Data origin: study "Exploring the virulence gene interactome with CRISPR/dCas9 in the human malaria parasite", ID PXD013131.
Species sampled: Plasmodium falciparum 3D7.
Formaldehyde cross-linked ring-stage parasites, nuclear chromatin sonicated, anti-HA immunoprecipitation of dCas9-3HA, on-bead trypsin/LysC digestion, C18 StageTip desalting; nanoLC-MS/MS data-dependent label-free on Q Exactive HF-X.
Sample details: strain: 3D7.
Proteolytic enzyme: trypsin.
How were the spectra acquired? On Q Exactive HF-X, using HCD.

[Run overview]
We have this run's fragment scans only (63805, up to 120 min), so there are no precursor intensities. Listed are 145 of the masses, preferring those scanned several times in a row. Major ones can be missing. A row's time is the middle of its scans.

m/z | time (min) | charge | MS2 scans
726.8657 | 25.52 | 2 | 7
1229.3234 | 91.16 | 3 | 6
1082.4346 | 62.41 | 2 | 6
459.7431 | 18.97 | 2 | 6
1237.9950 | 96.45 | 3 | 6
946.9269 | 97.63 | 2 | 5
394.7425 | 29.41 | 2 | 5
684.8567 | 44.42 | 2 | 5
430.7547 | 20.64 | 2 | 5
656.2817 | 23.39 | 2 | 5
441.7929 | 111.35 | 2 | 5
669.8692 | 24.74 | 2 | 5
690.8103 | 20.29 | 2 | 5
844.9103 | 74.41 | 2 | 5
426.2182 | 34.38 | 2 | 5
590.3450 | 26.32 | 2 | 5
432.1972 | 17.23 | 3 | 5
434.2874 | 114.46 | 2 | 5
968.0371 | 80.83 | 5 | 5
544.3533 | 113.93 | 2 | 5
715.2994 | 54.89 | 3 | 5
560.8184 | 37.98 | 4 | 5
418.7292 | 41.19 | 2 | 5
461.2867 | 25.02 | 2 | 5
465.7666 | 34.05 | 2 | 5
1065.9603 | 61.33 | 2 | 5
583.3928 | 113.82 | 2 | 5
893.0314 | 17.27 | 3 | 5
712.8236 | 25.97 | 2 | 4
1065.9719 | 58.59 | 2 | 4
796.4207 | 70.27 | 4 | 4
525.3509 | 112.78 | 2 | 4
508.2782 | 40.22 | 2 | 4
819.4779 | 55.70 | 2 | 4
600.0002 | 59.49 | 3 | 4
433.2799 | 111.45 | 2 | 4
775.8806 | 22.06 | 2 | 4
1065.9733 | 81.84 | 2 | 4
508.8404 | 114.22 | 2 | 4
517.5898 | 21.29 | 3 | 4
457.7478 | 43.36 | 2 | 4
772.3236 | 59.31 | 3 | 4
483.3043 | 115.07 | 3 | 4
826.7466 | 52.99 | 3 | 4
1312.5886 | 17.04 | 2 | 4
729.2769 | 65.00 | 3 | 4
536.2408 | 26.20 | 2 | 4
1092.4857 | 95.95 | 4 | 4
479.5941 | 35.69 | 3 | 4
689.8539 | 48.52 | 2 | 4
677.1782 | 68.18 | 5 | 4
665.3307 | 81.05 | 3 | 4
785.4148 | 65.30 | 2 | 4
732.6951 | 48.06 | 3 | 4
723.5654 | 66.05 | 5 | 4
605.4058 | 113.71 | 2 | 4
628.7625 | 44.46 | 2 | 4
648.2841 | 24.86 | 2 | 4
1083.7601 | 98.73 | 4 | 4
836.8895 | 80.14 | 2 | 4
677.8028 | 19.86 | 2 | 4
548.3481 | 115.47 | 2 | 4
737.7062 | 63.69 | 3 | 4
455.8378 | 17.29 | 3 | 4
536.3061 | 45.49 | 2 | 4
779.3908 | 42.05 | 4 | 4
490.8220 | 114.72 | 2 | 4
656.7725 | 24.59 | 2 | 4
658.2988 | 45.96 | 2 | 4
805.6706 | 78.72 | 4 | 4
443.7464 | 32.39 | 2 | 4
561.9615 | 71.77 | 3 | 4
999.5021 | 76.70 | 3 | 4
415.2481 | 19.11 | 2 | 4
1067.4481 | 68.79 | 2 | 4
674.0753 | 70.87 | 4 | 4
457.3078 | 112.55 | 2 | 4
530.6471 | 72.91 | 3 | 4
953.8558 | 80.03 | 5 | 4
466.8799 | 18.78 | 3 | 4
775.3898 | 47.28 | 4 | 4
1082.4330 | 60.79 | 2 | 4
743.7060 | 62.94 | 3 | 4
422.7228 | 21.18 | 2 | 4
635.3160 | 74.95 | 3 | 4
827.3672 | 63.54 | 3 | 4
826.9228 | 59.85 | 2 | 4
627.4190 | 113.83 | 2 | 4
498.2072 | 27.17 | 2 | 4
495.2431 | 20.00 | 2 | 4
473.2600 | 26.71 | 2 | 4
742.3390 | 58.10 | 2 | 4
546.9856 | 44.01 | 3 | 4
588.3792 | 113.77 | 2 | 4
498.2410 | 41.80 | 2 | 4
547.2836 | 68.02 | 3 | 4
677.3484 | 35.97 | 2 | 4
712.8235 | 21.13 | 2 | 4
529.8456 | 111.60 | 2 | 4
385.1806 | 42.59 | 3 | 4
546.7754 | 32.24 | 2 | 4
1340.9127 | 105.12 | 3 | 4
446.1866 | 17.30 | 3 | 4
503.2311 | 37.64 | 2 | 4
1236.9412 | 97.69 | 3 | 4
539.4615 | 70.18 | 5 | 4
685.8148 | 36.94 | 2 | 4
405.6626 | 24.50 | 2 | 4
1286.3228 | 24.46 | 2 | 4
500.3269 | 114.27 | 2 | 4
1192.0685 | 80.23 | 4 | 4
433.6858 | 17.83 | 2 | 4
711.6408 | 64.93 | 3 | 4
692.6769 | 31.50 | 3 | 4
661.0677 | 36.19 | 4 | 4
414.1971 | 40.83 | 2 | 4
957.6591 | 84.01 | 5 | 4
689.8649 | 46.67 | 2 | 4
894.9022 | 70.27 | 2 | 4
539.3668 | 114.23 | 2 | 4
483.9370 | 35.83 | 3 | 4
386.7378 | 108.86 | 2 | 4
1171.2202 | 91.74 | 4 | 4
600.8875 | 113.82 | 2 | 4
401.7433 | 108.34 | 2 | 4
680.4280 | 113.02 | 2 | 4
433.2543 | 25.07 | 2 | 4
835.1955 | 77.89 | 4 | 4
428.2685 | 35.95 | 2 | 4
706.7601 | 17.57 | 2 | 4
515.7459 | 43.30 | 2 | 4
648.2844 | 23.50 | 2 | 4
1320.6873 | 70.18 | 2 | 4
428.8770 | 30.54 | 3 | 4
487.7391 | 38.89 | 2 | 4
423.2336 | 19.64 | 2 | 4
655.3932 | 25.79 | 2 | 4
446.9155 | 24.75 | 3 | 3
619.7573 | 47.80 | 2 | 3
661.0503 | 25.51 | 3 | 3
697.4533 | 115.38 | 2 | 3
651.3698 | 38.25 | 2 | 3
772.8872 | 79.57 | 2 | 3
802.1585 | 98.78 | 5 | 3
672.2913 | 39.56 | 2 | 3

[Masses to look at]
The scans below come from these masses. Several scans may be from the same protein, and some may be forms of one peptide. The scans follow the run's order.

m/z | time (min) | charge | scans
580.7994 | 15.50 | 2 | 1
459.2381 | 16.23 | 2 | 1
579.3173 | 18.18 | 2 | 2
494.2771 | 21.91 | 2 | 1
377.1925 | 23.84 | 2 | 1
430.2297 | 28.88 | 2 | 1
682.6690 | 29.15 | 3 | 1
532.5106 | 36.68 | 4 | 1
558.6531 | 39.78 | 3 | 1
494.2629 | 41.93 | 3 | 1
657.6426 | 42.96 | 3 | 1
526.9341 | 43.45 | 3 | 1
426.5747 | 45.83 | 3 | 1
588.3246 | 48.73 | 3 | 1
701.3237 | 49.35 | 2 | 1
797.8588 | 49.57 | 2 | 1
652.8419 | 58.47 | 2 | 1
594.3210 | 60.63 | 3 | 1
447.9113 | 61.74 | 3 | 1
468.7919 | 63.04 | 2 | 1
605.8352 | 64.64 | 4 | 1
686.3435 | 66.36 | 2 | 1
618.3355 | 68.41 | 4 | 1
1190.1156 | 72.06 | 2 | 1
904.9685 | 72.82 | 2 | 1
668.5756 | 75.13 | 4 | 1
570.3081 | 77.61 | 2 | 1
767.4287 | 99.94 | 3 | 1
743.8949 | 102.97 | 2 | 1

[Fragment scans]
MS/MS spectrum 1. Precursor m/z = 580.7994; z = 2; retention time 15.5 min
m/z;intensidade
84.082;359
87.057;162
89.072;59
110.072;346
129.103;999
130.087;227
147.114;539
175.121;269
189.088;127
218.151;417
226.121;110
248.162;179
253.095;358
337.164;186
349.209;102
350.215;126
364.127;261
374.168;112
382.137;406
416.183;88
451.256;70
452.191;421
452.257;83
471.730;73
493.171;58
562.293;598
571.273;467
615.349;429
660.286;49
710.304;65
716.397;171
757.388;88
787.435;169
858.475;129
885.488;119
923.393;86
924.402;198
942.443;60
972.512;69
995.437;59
Shortlist:
- STNAATPGAKDK (high, 99%)
Source protein: Knob-associated histidine-rich protein (PF3D7_0202000, Q9TY99)
Marked peaks: imm(K-NH3) (84.082); imm(N) (87.057); y1-H2O (129.103); y1-NH3 (130.087); y1 (147.114); b2 (189.088); internal-PGA (226.121); b4 (374.168); y6 (615.349); y7 (716.397); y8 (787.435); y9 (858.475); y10 (972.512)

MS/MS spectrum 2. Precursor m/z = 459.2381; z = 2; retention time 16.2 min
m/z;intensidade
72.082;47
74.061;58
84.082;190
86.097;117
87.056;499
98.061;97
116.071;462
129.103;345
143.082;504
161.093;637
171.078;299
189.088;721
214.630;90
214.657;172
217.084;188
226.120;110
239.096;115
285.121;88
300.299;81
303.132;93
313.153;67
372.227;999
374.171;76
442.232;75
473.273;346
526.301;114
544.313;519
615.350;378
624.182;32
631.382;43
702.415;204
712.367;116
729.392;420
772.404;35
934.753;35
Relative to scan 1, this peptide measures about 243.12 Da lighter. The peaks in common include scan 1's b2 and b4. Shifted by that mass: scan 1's y6 to 372.227 (y4 here), y7 to 473.273 (y5 here), y8 to 544.313 (y6 here), y9 to 615.350 (y7 here), y10 to 729.392 (y8 here).
Shortlist:
- STNAATPGAK (high, 99%)
Source protein: Knob-associated histidine-rich protein (PF3D7_0202000, Q9TY99)
Marked peaks: imm(T) (74.061); imm(K-NH3) (84.082); imm(N) (87.056); y1-H2O (129.103); internal-AA (143.082); a2 (161.093); b2-H2O (171.078); b2 (189.088); internal-PGA (226.120); b3-H2O (285.121); b3 (303.132); y4 (372.227); b4 (374.171); y5 (473.273); y6-H2O (526.301); y6 (544.313); y7 (615.350); y8-NH3 (712.367); y8 (729.392)

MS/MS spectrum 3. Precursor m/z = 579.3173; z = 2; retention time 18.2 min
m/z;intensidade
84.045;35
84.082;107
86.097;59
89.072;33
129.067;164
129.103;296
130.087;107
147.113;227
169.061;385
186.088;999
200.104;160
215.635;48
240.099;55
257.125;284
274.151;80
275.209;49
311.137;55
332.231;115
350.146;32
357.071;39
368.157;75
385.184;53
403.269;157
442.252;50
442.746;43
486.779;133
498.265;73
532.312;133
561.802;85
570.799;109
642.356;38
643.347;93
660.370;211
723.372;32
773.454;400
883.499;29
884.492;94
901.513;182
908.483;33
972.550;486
Shortlist:
- GQAQLQEAGKK (high, 99%)
Source protein: Knob-associated histidine-rich protein (PF3D7_0202000, Q9TY99)
Marked peaks: imm(E-H2O) (84.045); imm(K-NH3) (84.082); imm(L/I) (86.097); internal-AG (129.067); y1-H2O (129.103); y1-NH3 (130.087); y1 (147.113); b2-NH3 (169.061); b2 (186.088); internal-QA (200.104); b3-NH3 (240.099); b3 (257.125); y2 (275.209); y3 (332.231); b4-NH3 (368.157); b4 (385.184); y4 (403.269); y8-H2O++ (442.252); y8-NH3++ (442.746); y9++ (486.779); b5 (498.265); y5 (532.312); y6-H2O (642.356); y6-NH3 (643.347); y6 (660.370); y7 (773.454); y8-H2O (883.499); y8-NH3 (884.492); y8 (901.513); y9 (972.550)

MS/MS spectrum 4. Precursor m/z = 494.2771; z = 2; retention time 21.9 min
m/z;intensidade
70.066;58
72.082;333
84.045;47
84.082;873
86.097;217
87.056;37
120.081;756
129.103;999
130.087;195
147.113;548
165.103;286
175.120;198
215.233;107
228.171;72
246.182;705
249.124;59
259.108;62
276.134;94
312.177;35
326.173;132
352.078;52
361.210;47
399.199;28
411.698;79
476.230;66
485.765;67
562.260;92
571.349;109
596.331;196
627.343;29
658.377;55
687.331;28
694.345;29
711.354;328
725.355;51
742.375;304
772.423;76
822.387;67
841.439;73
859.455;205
Shortlist:
- KSNSPLDVK (high, 99%)
Source protein: Succinate dehydrogenase subunit 4, putative (PF3D7_1010300, Q8IJU2)
Marked peaks: imm(P) (70.066); imm(V) (72.082); imm(K-NH3) (84.082); imm(L/I) (86.097); imm(N) (87.056); y1-H2O (129.103); y1-NH3 (130.087); y1 (147.113); y2-H2O (228.171); y2 (246.182); b5-NH3++ (249.124); internal-PLD (326.173); y3 (361.210); b4-H2O (399.199); precursor-NH3++ (485.765); y5 (571.349); b6 (627.343); y6 (658.377); b7-NH3 (725.355); b7 (742.375); y7 (772.423); b8 (841.439); y8 (859.455)

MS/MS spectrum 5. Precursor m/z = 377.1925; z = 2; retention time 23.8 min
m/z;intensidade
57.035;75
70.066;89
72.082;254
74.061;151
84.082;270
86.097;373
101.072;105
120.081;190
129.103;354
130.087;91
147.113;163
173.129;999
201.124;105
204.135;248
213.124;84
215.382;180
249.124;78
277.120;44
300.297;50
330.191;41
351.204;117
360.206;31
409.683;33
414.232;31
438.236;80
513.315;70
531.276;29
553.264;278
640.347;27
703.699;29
Shortlist:
- TVDSFGK (high, 99%)
Source protein: SAP domain-containing protein, putative (PF3D7_0912500, C0H535)
Marked peaks: imm(V) (72.082); a1 (74.061); imm(K-NH3) (84.082); imm(F) (120.081); y1-H2O (129.103); y1-NH3 (130.087); y1 (147.113); a2 (173.129); b2 (201.124); y2 (204.135); y3 (351.204); y4 (438.236); y5 (553.264)

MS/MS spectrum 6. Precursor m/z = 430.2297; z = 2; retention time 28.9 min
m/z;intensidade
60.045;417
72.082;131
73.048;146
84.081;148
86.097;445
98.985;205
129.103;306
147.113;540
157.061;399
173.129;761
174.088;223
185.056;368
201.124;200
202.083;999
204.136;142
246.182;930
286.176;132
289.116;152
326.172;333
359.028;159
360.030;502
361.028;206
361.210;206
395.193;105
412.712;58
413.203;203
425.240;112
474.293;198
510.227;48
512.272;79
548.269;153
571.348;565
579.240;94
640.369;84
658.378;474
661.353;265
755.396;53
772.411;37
Relative to scan 4, the neutral mass is about 128.09 Da lighter. Shared peaks include that scan's y1, y2, y3, y5 and y6.
Shortlist:
- SNSPLDVK (high, 99%)
Source protein: Succinate dehydrogenase subunit 4, putative (PF3D7_1010300, Q8IJU2)
Marked peaks: a1 (60.045); imm(V) (72.082); imm(K-NH3) (84.081); imm(L/I) (86.097); y1-H2O (129.103); y1 (147.113); a2 (174.088); b2-NH3 (185.056); b2 (202.083); y2 (246.182); y5++ (286.176); b3 (289.116); internal-PLD (326.172); y3 (361.210); internal-SPLD (413.203); internal-PLDV (425.240); y4 (474.293); y5 (571.348); y6-H2O (640.369); y6 (658.378); y7-NH3 (755.396)

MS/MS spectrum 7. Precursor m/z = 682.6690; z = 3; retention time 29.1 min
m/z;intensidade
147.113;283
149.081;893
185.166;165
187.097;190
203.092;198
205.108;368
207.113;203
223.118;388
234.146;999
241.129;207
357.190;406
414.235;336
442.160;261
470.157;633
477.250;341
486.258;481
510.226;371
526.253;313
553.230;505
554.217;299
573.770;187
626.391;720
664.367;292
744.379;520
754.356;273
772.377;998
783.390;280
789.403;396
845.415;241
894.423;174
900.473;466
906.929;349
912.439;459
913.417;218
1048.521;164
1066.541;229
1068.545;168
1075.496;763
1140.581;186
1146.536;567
Shortlist:
- EARPGGGFKAYEEKYESK (high, 99%)
Source protein: Knob-associated histidine-rich protein (PF3D7_0202000, Q9TY99)
Marked peaks: y1 (147.113); y2 (234.146); b3 (357.190); b10-H2O++ (477.250); b10++ (486.258); y4 (526.253); y9++ (573.770); a8 (744.379); b8 (772.377); y6 (783.390); y15++ (845.415); y7-H2O (894.423); b9 (900.473); b16++ (906.929); y7 (912.439); y8 (1075.496); y9 (1146.536)

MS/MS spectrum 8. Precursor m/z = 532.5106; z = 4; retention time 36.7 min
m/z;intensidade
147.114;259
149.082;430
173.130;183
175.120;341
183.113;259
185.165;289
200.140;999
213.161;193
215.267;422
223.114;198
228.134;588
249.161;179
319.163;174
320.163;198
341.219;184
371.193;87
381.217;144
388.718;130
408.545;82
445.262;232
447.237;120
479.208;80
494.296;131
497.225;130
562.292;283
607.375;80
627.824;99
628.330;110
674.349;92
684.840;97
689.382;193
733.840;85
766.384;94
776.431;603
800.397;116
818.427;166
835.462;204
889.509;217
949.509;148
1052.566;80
Shortlist:
- NIISTDDNDSYLSEEKKR (high, 99%)
Source protein: SAP domain-containing protein, putative (PF3D7_0912500, C0H535)
Marked peaks: y1 (175.120); a2 (200.140); b2 (228.134); b3 (341.219); y6++ (388.718); y7++ (445.262); y10++ (627.824); y10++ 13C (628.330); y11++ (684.840); y5 (689.382); y12-NH3++ (733.840); y6 (776.431); y7 (889.509); y8 (1052.566)

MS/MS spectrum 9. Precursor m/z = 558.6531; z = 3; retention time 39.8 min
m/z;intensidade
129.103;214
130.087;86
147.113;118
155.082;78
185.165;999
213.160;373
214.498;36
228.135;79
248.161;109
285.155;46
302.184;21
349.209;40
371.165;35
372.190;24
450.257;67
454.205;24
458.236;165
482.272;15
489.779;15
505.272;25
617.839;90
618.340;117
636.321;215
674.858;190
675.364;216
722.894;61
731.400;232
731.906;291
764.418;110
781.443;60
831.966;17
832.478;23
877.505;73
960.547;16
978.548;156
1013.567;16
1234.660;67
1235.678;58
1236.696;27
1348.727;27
Shortlist: unknown

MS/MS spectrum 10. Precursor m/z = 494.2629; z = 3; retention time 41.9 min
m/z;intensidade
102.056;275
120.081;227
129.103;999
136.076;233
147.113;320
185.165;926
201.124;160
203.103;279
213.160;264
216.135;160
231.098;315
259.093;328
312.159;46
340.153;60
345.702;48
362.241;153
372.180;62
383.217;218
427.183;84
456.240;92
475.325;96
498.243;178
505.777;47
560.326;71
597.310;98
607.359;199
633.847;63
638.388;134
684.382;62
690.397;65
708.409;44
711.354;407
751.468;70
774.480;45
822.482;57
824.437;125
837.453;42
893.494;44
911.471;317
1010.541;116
Shortlist:
- VIEEVSINVDHAR (high, 99%)
Source protein: Gamete antigen 27/25 (PF3D7_1302100, Q8IEU2)
Marked peaks: imm(E) (102.056); a2 (185.165); b2 (213.160); internal-IEE (372.180); y3 (383.217); y8++ (456.240); y4 (498.243); y9++ (505.777); y5 (597.310); y6 (711.354); y7 (824.437); y8 (911.471); y9 (1010.541)

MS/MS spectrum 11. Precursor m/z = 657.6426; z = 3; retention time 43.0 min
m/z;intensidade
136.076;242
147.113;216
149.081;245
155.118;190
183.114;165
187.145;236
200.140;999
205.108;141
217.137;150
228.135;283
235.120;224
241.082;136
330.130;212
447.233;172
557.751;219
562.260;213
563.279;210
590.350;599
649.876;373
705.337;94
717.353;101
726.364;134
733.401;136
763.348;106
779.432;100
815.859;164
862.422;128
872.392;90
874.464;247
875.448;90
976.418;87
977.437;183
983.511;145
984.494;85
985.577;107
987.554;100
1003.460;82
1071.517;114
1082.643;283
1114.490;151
Shortlist:
- NIISTDDNDSYLSEEKK (fairly high, 90%)
Source protein: SAP domain-containing protein, putative (PF3D7_0912500, C0H535)
Marked peaks: imm(Y) (136.076); y1 (147.113); a2 (200.140); b2 (228.135); y6 (733.401); y13-H2O++ (763.348); y14++ (815.859); y15++ (872.392); y8 (983.511)

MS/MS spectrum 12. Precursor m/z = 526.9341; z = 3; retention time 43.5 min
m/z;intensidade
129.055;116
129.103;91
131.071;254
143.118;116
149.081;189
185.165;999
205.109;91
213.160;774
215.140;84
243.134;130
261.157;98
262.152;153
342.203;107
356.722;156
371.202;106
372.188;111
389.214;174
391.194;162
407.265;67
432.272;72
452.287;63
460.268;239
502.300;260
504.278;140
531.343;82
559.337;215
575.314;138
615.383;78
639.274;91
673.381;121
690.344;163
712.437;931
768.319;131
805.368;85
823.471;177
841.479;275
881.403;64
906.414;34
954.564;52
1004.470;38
Shortlist:
- RFGVVNTDDALESR (high, 99%)
Source protein: SAP domain-containing protein, putative (PF3D7_0912500, C0H535)
Marked peaks: y2 (262.152); y3 (391.194); a4 (432.272); b4 (460.268); y4 (504.278); a5 (531.343); b5 (559.337); y5 (575.314); b6 (673.381); y6 (690.344); y7 (805.368); y8 (906.414); b9 (1004.470)

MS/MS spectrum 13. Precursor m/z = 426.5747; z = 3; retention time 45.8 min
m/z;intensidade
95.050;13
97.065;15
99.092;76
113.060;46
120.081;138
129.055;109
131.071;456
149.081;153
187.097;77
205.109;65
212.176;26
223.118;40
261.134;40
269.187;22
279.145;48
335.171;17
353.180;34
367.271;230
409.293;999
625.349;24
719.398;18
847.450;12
Shortlist:
- FGLLQDSEKLK (low, 60%)
Source protein: SAP domain-containing protein, putative (PF3D7_0912500, C0H535), if the peptide is right
Marked peaks: imm(F) (120.081); y6 (719.398); y7 (847.450)

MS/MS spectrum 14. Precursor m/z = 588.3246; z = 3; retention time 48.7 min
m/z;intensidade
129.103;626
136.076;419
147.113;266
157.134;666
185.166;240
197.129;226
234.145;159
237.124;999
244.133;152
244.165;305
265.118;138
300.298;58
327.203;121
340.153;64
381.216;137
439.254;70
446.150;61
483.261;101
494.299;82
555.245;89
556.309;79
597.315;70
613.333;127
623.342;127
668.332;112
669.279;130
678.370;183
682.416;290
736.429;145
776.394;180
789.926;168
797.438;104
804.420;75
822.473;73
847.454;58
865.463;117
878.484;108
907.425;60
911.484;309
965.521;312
Shortlist:
- AIDKINDKEIEIFSK (high, 99%)
Source protein: Glycerol-3-phosphate dehydrogenase (PF3D7_0306400, O97245)
Marked peaks: y1-H2O (129.103); y1 (147.113); a2 (157.134); y2 (234.145); y3 (381.216); y4 (494.299); y5 (623.342); y6 (736.429); y13++ (789.926); y7-H2O (847.454); y7 (865.463)

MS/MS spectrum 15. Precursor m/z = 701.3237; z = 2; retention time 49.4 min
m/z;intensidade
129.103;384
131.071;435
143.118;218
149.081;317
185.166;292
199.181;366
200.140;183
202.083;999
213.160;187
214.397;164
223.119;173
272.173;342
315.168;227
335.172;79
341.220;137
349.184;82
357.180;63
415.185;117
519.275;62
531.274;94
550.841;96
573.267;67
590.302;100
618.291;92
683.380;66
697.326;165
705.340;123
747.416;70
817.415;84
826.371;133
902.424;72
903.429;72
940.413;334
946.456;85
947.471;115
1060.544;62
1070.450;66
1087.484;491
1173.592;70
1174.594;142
Shortlist:
- SNIFNENSFSSR (high, 99%)
Source protein: DnaJ protein, putative (PF3D7_1330300, C0H5E9)
Marked peaks: b2 (202.083); b3 (315.168); y3 (349.184); y6 (697.326); y7 (826.371); y8 (940.413); y9-NH3 (1070.450); y9 (1087.484)

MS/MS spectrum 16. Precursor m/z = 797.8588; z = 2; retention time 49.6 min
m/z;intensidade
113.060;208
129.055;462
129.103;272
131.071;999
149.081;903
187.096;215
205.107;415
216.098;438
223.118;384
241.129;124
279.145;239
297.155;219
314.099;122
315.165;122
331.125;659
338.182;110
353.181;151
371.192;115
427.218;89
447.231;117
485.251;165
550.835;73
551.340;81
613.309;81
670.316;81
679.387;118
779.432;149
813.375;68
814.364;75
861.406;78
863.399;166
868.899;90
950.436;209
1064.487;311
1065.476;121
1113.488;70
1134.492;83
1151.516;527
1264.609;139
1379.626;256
Shortlist:
- SQDLSNSSYQFYR (high, 99%)
Source protein: SNARE protein, putative (PF3D7_1324700, C0H5D3)
Marked peaks: b2 (216.098); internal-LSN-H2O (297.155); b3-NH3 (314.099); internal-LSN (315.165); b3 (331.125); y2 (338.182); y3 (485.251); y4 (613.309); y6 (863.399); y7 (950.436); y8 (1064.487); y9-NH3 (1134.492); y9 (1151.516); y10 (1264.609); y11 (1379.626)

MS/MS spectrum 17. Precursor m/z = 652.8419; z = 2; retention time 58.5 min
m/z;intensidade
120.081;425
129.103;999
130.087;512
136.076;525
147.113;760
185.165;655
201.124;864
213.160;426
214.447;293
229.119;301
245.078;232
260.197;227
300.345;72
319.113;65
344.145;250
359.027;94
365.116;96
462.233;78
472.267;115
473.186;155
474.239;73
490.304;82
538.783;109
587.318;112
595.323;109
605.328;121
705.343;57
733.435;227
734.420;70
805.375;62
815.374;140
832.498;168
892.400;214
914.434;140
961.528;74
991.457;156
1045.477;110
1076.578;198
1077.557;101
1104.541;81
Shortlist:
- DLDEVKDVMLK (high, 99%)
Source protein: SNARE protein, putative (PF3D7_1324700, C0H5D3)
Marked peaks: y1-H2O (129.103); y1-NH3 (130.087); y1 (147.113); a2 (201.124); b2 (229.119); internal-DE (245.078); y2 (260.197); b3 (344.145); y8-H2O++ (472.267); b4 (473.186); internal-KDVM (474.239); y4 (490.304); y9++ (538.783); y5-H2O (587.318); y10++ (595.323); y5 (605.328); y6 (733.435); b7 (815.374); y7 (832.498); b8 (914.434); y8 (961.528); b9 (1045.477); y9 (1076.578)

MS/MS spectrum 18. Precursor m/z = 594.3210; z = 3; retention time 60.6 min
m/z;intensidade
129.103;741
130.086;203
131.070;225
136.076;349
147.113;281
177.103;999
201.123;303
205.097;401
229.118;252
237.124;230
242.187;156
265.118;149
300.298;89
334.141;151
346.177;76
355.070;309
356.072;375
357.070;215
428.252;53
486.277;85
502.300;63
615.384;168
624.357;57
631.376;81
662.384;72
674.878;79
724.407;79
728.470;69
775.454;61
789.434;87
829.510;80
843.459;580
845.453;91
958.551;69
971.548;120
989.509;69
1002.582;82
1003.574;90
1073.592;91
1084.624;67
Shortlist:
- GFEVTYLKPDTNGLVK (high, 99%)
Source protein: Cysteine desulfurase IscS (IscS, Q8IBI5)
Marked peaks: y1-H2O (129.103); y1-NH3 (130.086); imm(Y) (136.076); y1 (147.113); a2 (177.103); internal-VT (201.123); b2 (205.097); internal-EV (229.118); internal-TY-CO (237.124); internal-LK (242.187); internal-TY (265.118); b3 (334.141); y9++ (486.277); internal-YLKP (502.300); y11++ (624.357); y6 (631.376); y12++ (674.878); y13++ (724.407); y8 (843.459); y9 (971.548); y10 (1084.624)

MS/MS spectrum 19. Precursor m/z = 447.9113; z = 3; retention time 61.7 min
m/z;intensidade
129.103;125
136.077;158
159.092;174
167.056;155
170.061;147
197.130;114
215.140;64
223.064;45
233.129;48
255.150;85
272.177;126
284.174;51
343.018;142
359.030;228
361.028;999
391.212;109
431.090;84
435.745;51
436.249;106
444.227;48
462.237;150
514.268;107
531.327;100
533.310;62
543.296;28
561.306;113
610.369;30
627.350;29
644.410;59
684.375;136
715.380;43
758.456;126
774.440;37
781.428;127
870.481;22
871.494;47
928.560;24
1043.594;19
Shortlist:
- KGFEVPGLYGFK (fairly high, 90%)
Source protein: Succinate dehydrogenase subunit 4, putative (PF3D7_1010300, Q8IJU2)
Marked peaks: y1-H2O (129.103); imm(Y) (136.077); b4-H2O (444.227); b4 (462.237); y4 (514.268); a5 (533.310); b5-H2O (543.296); b5 (561.306); y5 (627.350); y6 (684.375); b7 (715.380); y7 (781.428)
Probable second peptide in the scan: WIDGINLDIKR (3+), giving y4 (531.327); y5 (644.410); y6 (758.456); y8 (928.560); y9 (1043.594)

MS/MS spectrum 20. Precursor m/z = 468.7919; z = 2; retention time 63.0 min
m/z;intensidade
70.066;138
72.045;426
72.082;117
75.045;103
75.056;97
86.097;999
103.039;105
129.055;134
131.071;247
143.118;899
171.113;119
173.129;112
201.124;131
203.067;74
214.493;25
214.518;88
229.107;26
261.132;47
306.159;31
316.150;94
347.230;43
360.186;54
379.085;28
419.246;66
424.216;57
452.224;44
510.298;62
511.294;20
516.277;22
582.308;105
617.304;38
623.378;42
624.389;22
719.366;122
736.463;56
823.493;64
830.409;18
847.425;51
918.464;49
Shortlist:
- LSLLYSLK (high, 99%)
Source protein: Vacuolar protein sorting-associated protein 45 (PF3D7_0216400, O96243)
Marked peaks: imm(L/I) (86.097); a2 (173.129); b2 (201.124); y3 (347.230); y4 (510.298); y5 (623.378); y6 (736.463); y7 (823.493)

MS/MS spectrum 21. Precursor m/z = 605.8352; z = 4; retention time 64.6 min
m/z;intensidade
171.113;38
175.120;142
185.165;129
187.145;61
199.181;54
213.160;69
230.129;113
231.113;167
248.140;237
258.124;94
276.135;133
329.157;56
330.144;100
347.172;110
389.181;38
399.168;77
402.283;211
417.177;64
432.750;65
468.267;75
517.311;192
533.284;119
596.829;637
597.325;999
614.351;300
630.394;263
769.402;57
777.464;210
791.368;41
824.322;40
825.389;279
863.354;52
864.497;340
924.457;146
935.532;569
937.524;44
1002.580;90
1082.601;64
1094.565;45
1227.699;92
Shortlist:
- RVNYYEVLGVPQDADLTVIKK (fairly high, 90%)
Source protein: Heat shock protein DNAJ homologue Pfj4 (PF3D7_1211400, Q7KQK3)
Marked peaks: b4 (533.284); b10++ (597.325); y11++ (614.351); b6 (825.389); b7 (924.457); y9 (1002.580); b9 (1094.565); y11 (1227.699)

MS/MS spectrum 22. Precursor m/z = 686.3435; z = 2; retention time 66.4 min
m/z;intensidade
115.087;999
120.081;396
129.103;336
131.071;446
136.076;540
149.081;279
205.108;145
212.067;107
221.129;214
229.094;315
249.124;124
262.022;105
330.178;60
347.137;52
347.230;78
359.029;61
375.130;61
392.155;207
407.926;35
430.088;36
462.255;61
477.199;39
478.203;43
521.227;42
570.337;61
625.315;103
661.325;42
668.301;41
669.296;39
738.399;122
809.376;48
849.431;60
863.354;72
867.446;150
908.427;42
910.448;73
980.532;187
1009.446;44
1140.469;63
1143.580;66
Shortlist:
- NNYLEIYDLSK (high, 99%)
Source protein: Serpentine receptor, putative (PF3D7_1131100, Q8II53)
Marked peaks: y1-H2O (129.103); imm(Y) (136.076); b2-NH3 (212.067); b2 (229.094); y3 (347.230); b3-NH3 (375.130); b3 (392.155); y4 (462.255); internal-EIYD (521.227); y5 (625.315); y6 (738.399); y7-H2O (849.431); y7 (867.446); b7 (910.448); y8 (980.532); y9 (1143.580)

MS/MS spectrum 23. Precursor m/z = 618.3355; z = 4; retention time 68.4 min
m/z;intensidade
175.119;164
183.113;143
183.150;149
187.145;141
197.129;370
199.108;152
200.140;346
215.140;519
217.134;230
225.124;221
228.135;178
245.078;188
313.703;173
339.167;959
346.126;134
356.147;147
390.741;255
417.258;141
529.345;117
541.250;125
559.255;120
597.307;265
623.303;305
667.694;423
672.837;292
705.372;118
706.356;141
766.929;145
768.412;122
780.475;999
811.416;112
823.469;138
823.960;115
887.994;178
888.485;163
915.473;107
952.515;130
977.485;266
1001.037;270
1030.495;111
Shortlist:
- ELNLPEEITNRHPFPGPGLAIR (fairly high, 90%)
Source protein: GMP synthase [glutamine-hydrolyzing] (GMPS, Q8IJR9)
Marked peaks: y1 (175.119); internal-LN-CO (200.140); a2 (215.140); b2-H2O (225.124); internal-LN (228.135); y6++ (313.703); b3-H2O (339.167); internal-PEE (356.147); y8++ (390.741); y5 (529.345); y18+++ (667.694); y14++ (766.929); y8 (780.475); y15++ (823.469); y16++ (887.994); y17++ (952.515); y18++ (1001.037)

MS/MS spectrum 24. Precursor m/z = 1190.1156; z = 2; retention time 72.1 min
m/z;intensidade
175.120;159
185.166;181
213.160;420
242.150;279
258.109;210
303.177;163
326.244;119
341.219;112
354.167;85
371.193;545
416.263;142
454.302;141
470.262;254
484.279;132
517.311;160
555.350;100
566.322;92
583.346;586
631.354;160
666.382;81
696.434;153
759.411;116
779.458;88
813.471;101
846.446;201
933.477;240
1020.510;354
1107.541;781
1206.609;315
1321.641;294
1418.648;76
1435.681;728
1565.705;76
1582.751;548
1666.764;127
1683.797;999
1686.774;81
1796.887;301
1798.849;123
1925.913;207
Shortlist:
- IVIQEITFNDVSSSSQNTLQR (high, 99%)
Source protein: SAP domain-containing protein, putative (PF3D7_0912500, C0H535)
Marked peaks: y1 (175.120); a2 (185.166); b2 (213.160); internal-IQ (242.150); internal-QE (258.109); y2 (303.177); b3 (326.244); internal-VIQ (341.219); internal-IQE (371.193); y3 (416.263); b4 (454.302); internal-VIQE (470.262); internal-IQEI (484.279); y4 (517.311); a5 (555.350); b5-NH3 (566.322); b5 (583.346); y5 (631.354); b6 (696.434); y6 (759.411); y7 (846.446); y8 (933.477); y9 (1020.510); y10 (1107.541); y11 (1206.609); y12 (1321.641); y13-NH3 (1418.648); y13 (1435.681); y14 (1582.751); y15-NH3 (1666.764); y15 (1683.797); y16 (1796.887); y17 (1925.913)

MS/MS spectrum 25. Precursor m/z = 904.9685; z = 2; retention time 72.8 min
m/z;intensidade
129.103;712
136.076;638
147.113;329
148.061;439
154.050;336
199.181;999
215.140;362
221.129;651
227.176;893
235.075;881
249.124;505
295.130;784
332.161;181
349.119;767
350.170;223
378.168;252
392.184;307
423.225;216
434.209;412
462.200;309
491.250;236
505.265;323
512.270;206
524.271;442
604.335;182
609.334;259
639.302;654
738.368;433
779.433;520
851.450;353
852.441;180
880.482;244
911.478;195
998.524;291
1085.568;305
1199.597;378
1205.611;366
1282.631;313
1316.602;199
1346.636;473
Shortlist:
- ILYDVSSKPPATIEFE (fairly high, 90%)
Source protein: GMP synthase [glutamine-hydrolyzing] (GMPS, Q8IJR9)
Marked peaks: imm(Y) (136.076); y1 (148.061); a2 (199.181); b2 (227.176); y2 (295.130); internal-YDV (378.168); internal-LYD (392.184); internal-LYDV (491.250); b4 (505.265); internal-PATIE (512.270); b5 (604.335); y11 (1205.611)
Probable second peptide in the scan: SM(+15.99)NIM(+15.99)NSFLVDTFEK (2+), giving y1 (147.113); b2 (235.075); b3 (349.119); y3 (423.225); b4 (462.200); y4 (524.271); y5 (639.302); y6 (738.368); y7 (851.450); y8 (998.524); y10 (1199.597); y11 (1346.636)

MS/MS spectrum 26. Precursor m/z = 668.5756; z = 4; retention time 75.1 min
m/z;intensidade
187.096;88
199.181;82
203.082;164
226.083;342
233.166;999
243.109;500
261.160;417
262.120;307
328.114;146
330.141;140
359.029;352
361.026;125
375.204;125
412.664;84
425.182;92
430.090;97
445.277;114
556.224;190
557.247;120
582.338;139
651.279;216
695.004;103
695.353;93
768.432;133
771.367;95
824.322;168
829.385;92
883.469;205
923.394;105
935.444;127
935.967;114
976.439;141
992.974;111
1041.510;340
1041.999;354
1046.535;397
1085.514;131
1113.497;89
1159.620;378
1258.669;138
Shortlist:
- IFNQSPDDLDMHVIYDVSHNIAK (high, 99%)
Source protein: RNA-splicing ligase RtcB homolog (RTCB, Q8IIU6)
Marked peaks: a2 (233.166); internal-NQ (243.109); b2 (261.160); internal-FN (262.120); internal-PDD (328.114); internal-NQS (330.141); b3 (375.204); y4 (445.277); internal-PDDLD (556.224); y5 (582.338); y7 (768.432); y8 (883.469); y16++ (935.444); y17++ (992.974); y18++ (1041.510); y9 (1046.535); y10 (1159.620); y11 (1258.669)

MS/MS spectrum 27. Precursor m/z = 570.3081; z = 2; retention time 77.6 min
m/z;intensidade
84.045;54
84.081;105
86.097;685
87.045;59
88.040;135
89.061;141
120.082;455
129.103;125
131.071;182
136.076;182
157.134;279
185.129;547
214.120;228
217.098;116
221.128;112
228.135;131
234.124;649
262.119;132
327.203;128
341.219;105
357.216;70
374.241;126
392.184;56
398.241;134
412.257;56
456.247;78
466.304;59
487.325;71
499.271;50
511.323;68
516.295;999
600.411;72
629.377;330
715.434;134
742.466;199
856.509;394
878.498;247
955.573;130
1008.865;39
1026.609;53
Shortlist:
- NFYDILNIK (high, 99%)
Source protein: DnaJ protein, putative (PF3D7_1330300, C0H5E9)
Marked peaks: imm(K-NH3) (84.081); imm(L/I) (86.097); imm(D) (88.040); imm(F) (120.082); y1-H2O (129.103); imm(Y) (136.076); a2 (234.124); b2 (262.119); internal-ILN (341.219); y3-NH3 (357.216); y3 (374.241); internal-YDI (392.184); internal-DILN (456.247); y4 (487.325); y5 (600.411); y6 (715.434); y7 (878.498)
Probable second peptide in the scan: LAVNLIPFPR (2+), giving b2 (185.129); b4 (398.241); b5 (511.323); y4 (516.295); y5 (629.377); y6 (742.466); y7 (856.509); y8 (955.573); y9 (1026.609)

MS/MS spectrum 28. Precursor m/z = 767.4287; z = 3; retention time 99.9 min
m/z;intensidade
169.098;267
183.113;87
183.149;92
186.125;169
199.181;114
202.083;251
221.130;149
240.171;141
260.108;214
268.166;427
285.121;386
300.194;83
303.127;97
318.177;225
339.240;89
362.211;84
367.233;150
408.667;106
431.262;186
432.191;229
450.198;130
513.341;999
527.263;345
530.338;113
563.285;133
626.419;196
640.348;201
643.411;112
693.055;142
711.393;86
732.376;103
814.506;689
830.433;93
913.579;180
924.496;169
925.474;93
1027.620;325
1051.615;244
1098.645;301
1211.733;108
Shortlist:
- NSTFLPAVMQIANVSTLPGIVK (high, 99%)
Source protein: RNA-splicing ligase RtcB homolog (RTCB, Q8IIU6)
Marked peaks: internal-PA (169.098); b2 (202.083); internal-MQ (260.108); internal-PAV (268.166); b3-H2O (285.121); b3 (303.127); internal-TFL (362.211); internal-PGIV (367.233); b4-H2O (432.191); b4 (450.198); y5 (513.341); internal-PAVMQ (527.263); b5 (563.285); y6 (626.419); internal-PAVMQI (640.348); y8 (814.506); b8 (830.433); y9 (913.579); y10 (1027.620); y11 (1098.645); y12 (1211.733)

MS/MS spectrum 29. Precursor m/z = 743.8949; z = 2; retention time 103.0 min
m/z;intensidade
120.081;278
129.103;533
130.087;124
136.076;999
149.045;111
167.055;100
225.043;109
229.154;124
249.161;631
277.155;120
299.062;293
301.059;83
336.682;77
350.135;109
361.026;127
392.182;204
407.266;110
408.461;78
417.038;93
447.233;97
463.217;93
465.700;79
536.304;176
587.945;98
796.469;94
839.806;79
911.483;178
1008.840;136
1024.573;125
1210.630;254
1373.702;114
Shortlist:
- IYDALDFIEFIK (high, 99%)
Source protein: Plasmodium RESA N-terminal domain-containing protein (PF3D7_0830600, Q8IBD2)
Marked peaks: imm(F) (120.081); y1-H2O (129.103); y1-NH3 (130.087); imm(Y) (136.076); a2 (249.161); b2 (277.155); internal-YDA (350.135); b3 (392.182); y3 (407.266); b4 (463.217); y4 (536.304); y6 (796.469); y7 (911.483); y8 (1024.573); y10 (1210.630); y11 (1373.702)

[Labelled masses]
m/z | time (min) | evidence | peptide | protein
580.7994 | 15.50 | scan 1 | STNAATPGAKDK | Knob-associated histidine-rich protein (Q9TY99)
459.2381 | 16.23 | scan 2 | STNAATPGAK | Knob-associated histidine-rich protein (Q9TY99)
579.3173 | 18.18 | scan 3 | GQAQLQEAGKK | Knob-associated histidine-rich protein (Q9TY99)
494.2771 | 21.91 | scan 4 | KSNSPLDVK | Succinate dehydrogenase subunit 4, putative (Q8IJU2)
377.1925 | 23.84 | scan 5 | TVDSFGK | SAP domain-containing protein, putative (C0H535)
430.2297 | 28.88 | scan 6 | SNSPLDVK | Succinate dehydrogenase subunit 4, putative (Q8IJU2)
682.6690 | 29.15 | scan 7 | EARPGGGFKAYEEKYESK | Knob-associated histidine-rich protein (Q9TY99)
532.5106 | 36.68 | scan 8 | NIISTDDNDSYLSEEKKR | SAP domain-containing protein, putative (C0H535)
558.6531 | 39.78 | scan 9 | unassigned | -
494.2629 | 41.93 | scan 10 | VIEEVSINVDHAR | Gamete antigen 27/25 (Q8IEU2)
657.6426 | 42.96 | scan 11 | NIISTDDNDSYLSEEKK | SAP domain-containing protein, putative (C0H535)
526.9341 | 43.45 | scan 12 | RFGVVNTDDALESR | SAP domain-containing protein, putative (C0H535)
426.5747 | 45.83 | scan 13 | FGLLQDSEKLK (uncertain) | SAP domain-containing protein, putative (C0H535), if the peptide is right
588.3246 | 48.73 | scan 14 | AIDKINDKEIEIFSK | Glycerol-3-phosphate dehydrogenase (O97245)
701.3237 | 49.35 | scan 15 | SNIFNENSFSSR | DnaJ protein, putative (C0H5E9)
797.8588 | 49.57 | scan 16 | SQDLSNSSYQFYR | SNARE protein, putative (C0H5D3)
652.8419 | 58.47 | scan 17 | DLDEVKDVMLK | SNARE protein, putative (C0H5D3)
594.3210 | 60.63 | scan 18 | GFEVTYLKPDTNGLVK | IscS
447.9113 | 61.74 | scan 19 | KGFEVPGLYGFK | Succinate dehydrogenase subunit 4, putative (Q8IJU2)
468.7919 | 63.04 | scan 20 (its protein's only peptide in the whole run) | LSLLYSLK | Vacuolar protein sorting-associated protein 45 (O96243) (rests on one peptide)
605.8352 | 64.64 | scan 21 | RVNYYEVLGVPQDADLTVIKK | Heat shock protein DNAJ homologue Pfj4 (Q7KQK3)
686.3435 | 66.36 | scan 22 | NNYLEIYDLSK | Serpentine receptor, putative (Q8II53)
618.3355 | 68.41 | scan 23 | ELNLPEEITNRHPFPGPGLAIR | GMPS
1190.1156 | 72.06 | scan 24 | IVIQEITFNDVSSSSQNTLQR | SAP domain-containing protein, putative (C0H535)
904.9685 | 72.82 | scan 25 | ILYDVSSKPPATIEFE | GMPS
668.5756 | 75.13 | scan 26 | IFNQSPDDLDMHVIYDVSHNIAK | RTCB
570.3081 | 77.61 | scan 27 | NFYDILNIK | DnaJ protein, putative (C0H5E9)
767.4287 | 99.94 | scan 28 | NSTFLPAVMQIANVSTLPGIVK | RTCB
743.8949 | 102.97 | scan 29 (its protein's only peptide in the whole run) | IYDALDFIEFIK | Plasmodium RESA N-terminal domain-containing protein (Q8IBD2) (rests on one peptide)

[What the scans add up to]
- Scans 1, 2, 3 and 7: 4 peptides of Knob-associated histidine-rich protein (PF3D7_0202000, Q9TY99). These scans cover residues 144-161, 501-512 and 636-646 of its 654 residues.
- Scans 4, 6 and 19: 3 peptides of Succinate dehydrogenase subunit 4, putative (PF3D7_1010300, Q8IJU2). These scans cover residues 12-23 and 103-111 of its 118 residues.
- Scans 5, 8, 11, 12 and 24: 5 peptides of SAP domain-containing protein, putative (PF3D7_0912500, C0H535). These scans cover residues 92-98, 168-206 and 212-225 of its 288 residues. Scan 13 may belong here too.
- Scans 15 and 27: 2 peptides of DnaJ protein, putative (PF3D7_1330300, C0H5E9). These scans cover residues 43-51 and 165-176 of its 331 residues.
- Scans 16 and 17: 2 peptides of SNARE protein, putative (PF3D7_1324700, C0H5D3). These scans cover residues 168-178 and 197-209 of its 221 residues.
- Scans 23 and 25: 2 peptides of GMP synthase [glutamine-hydrolyzing] (GMPS, Q8IJR9). These scans cover residues 420-441 and 540-555 of its 555 residues.
- Scans 26 and 28: 2 peptides of RNA-splicing ligase RtcB homolog (RTCB, Q8IIU6). These scans cover residues 60-81 and 336-358 of its 506 residues.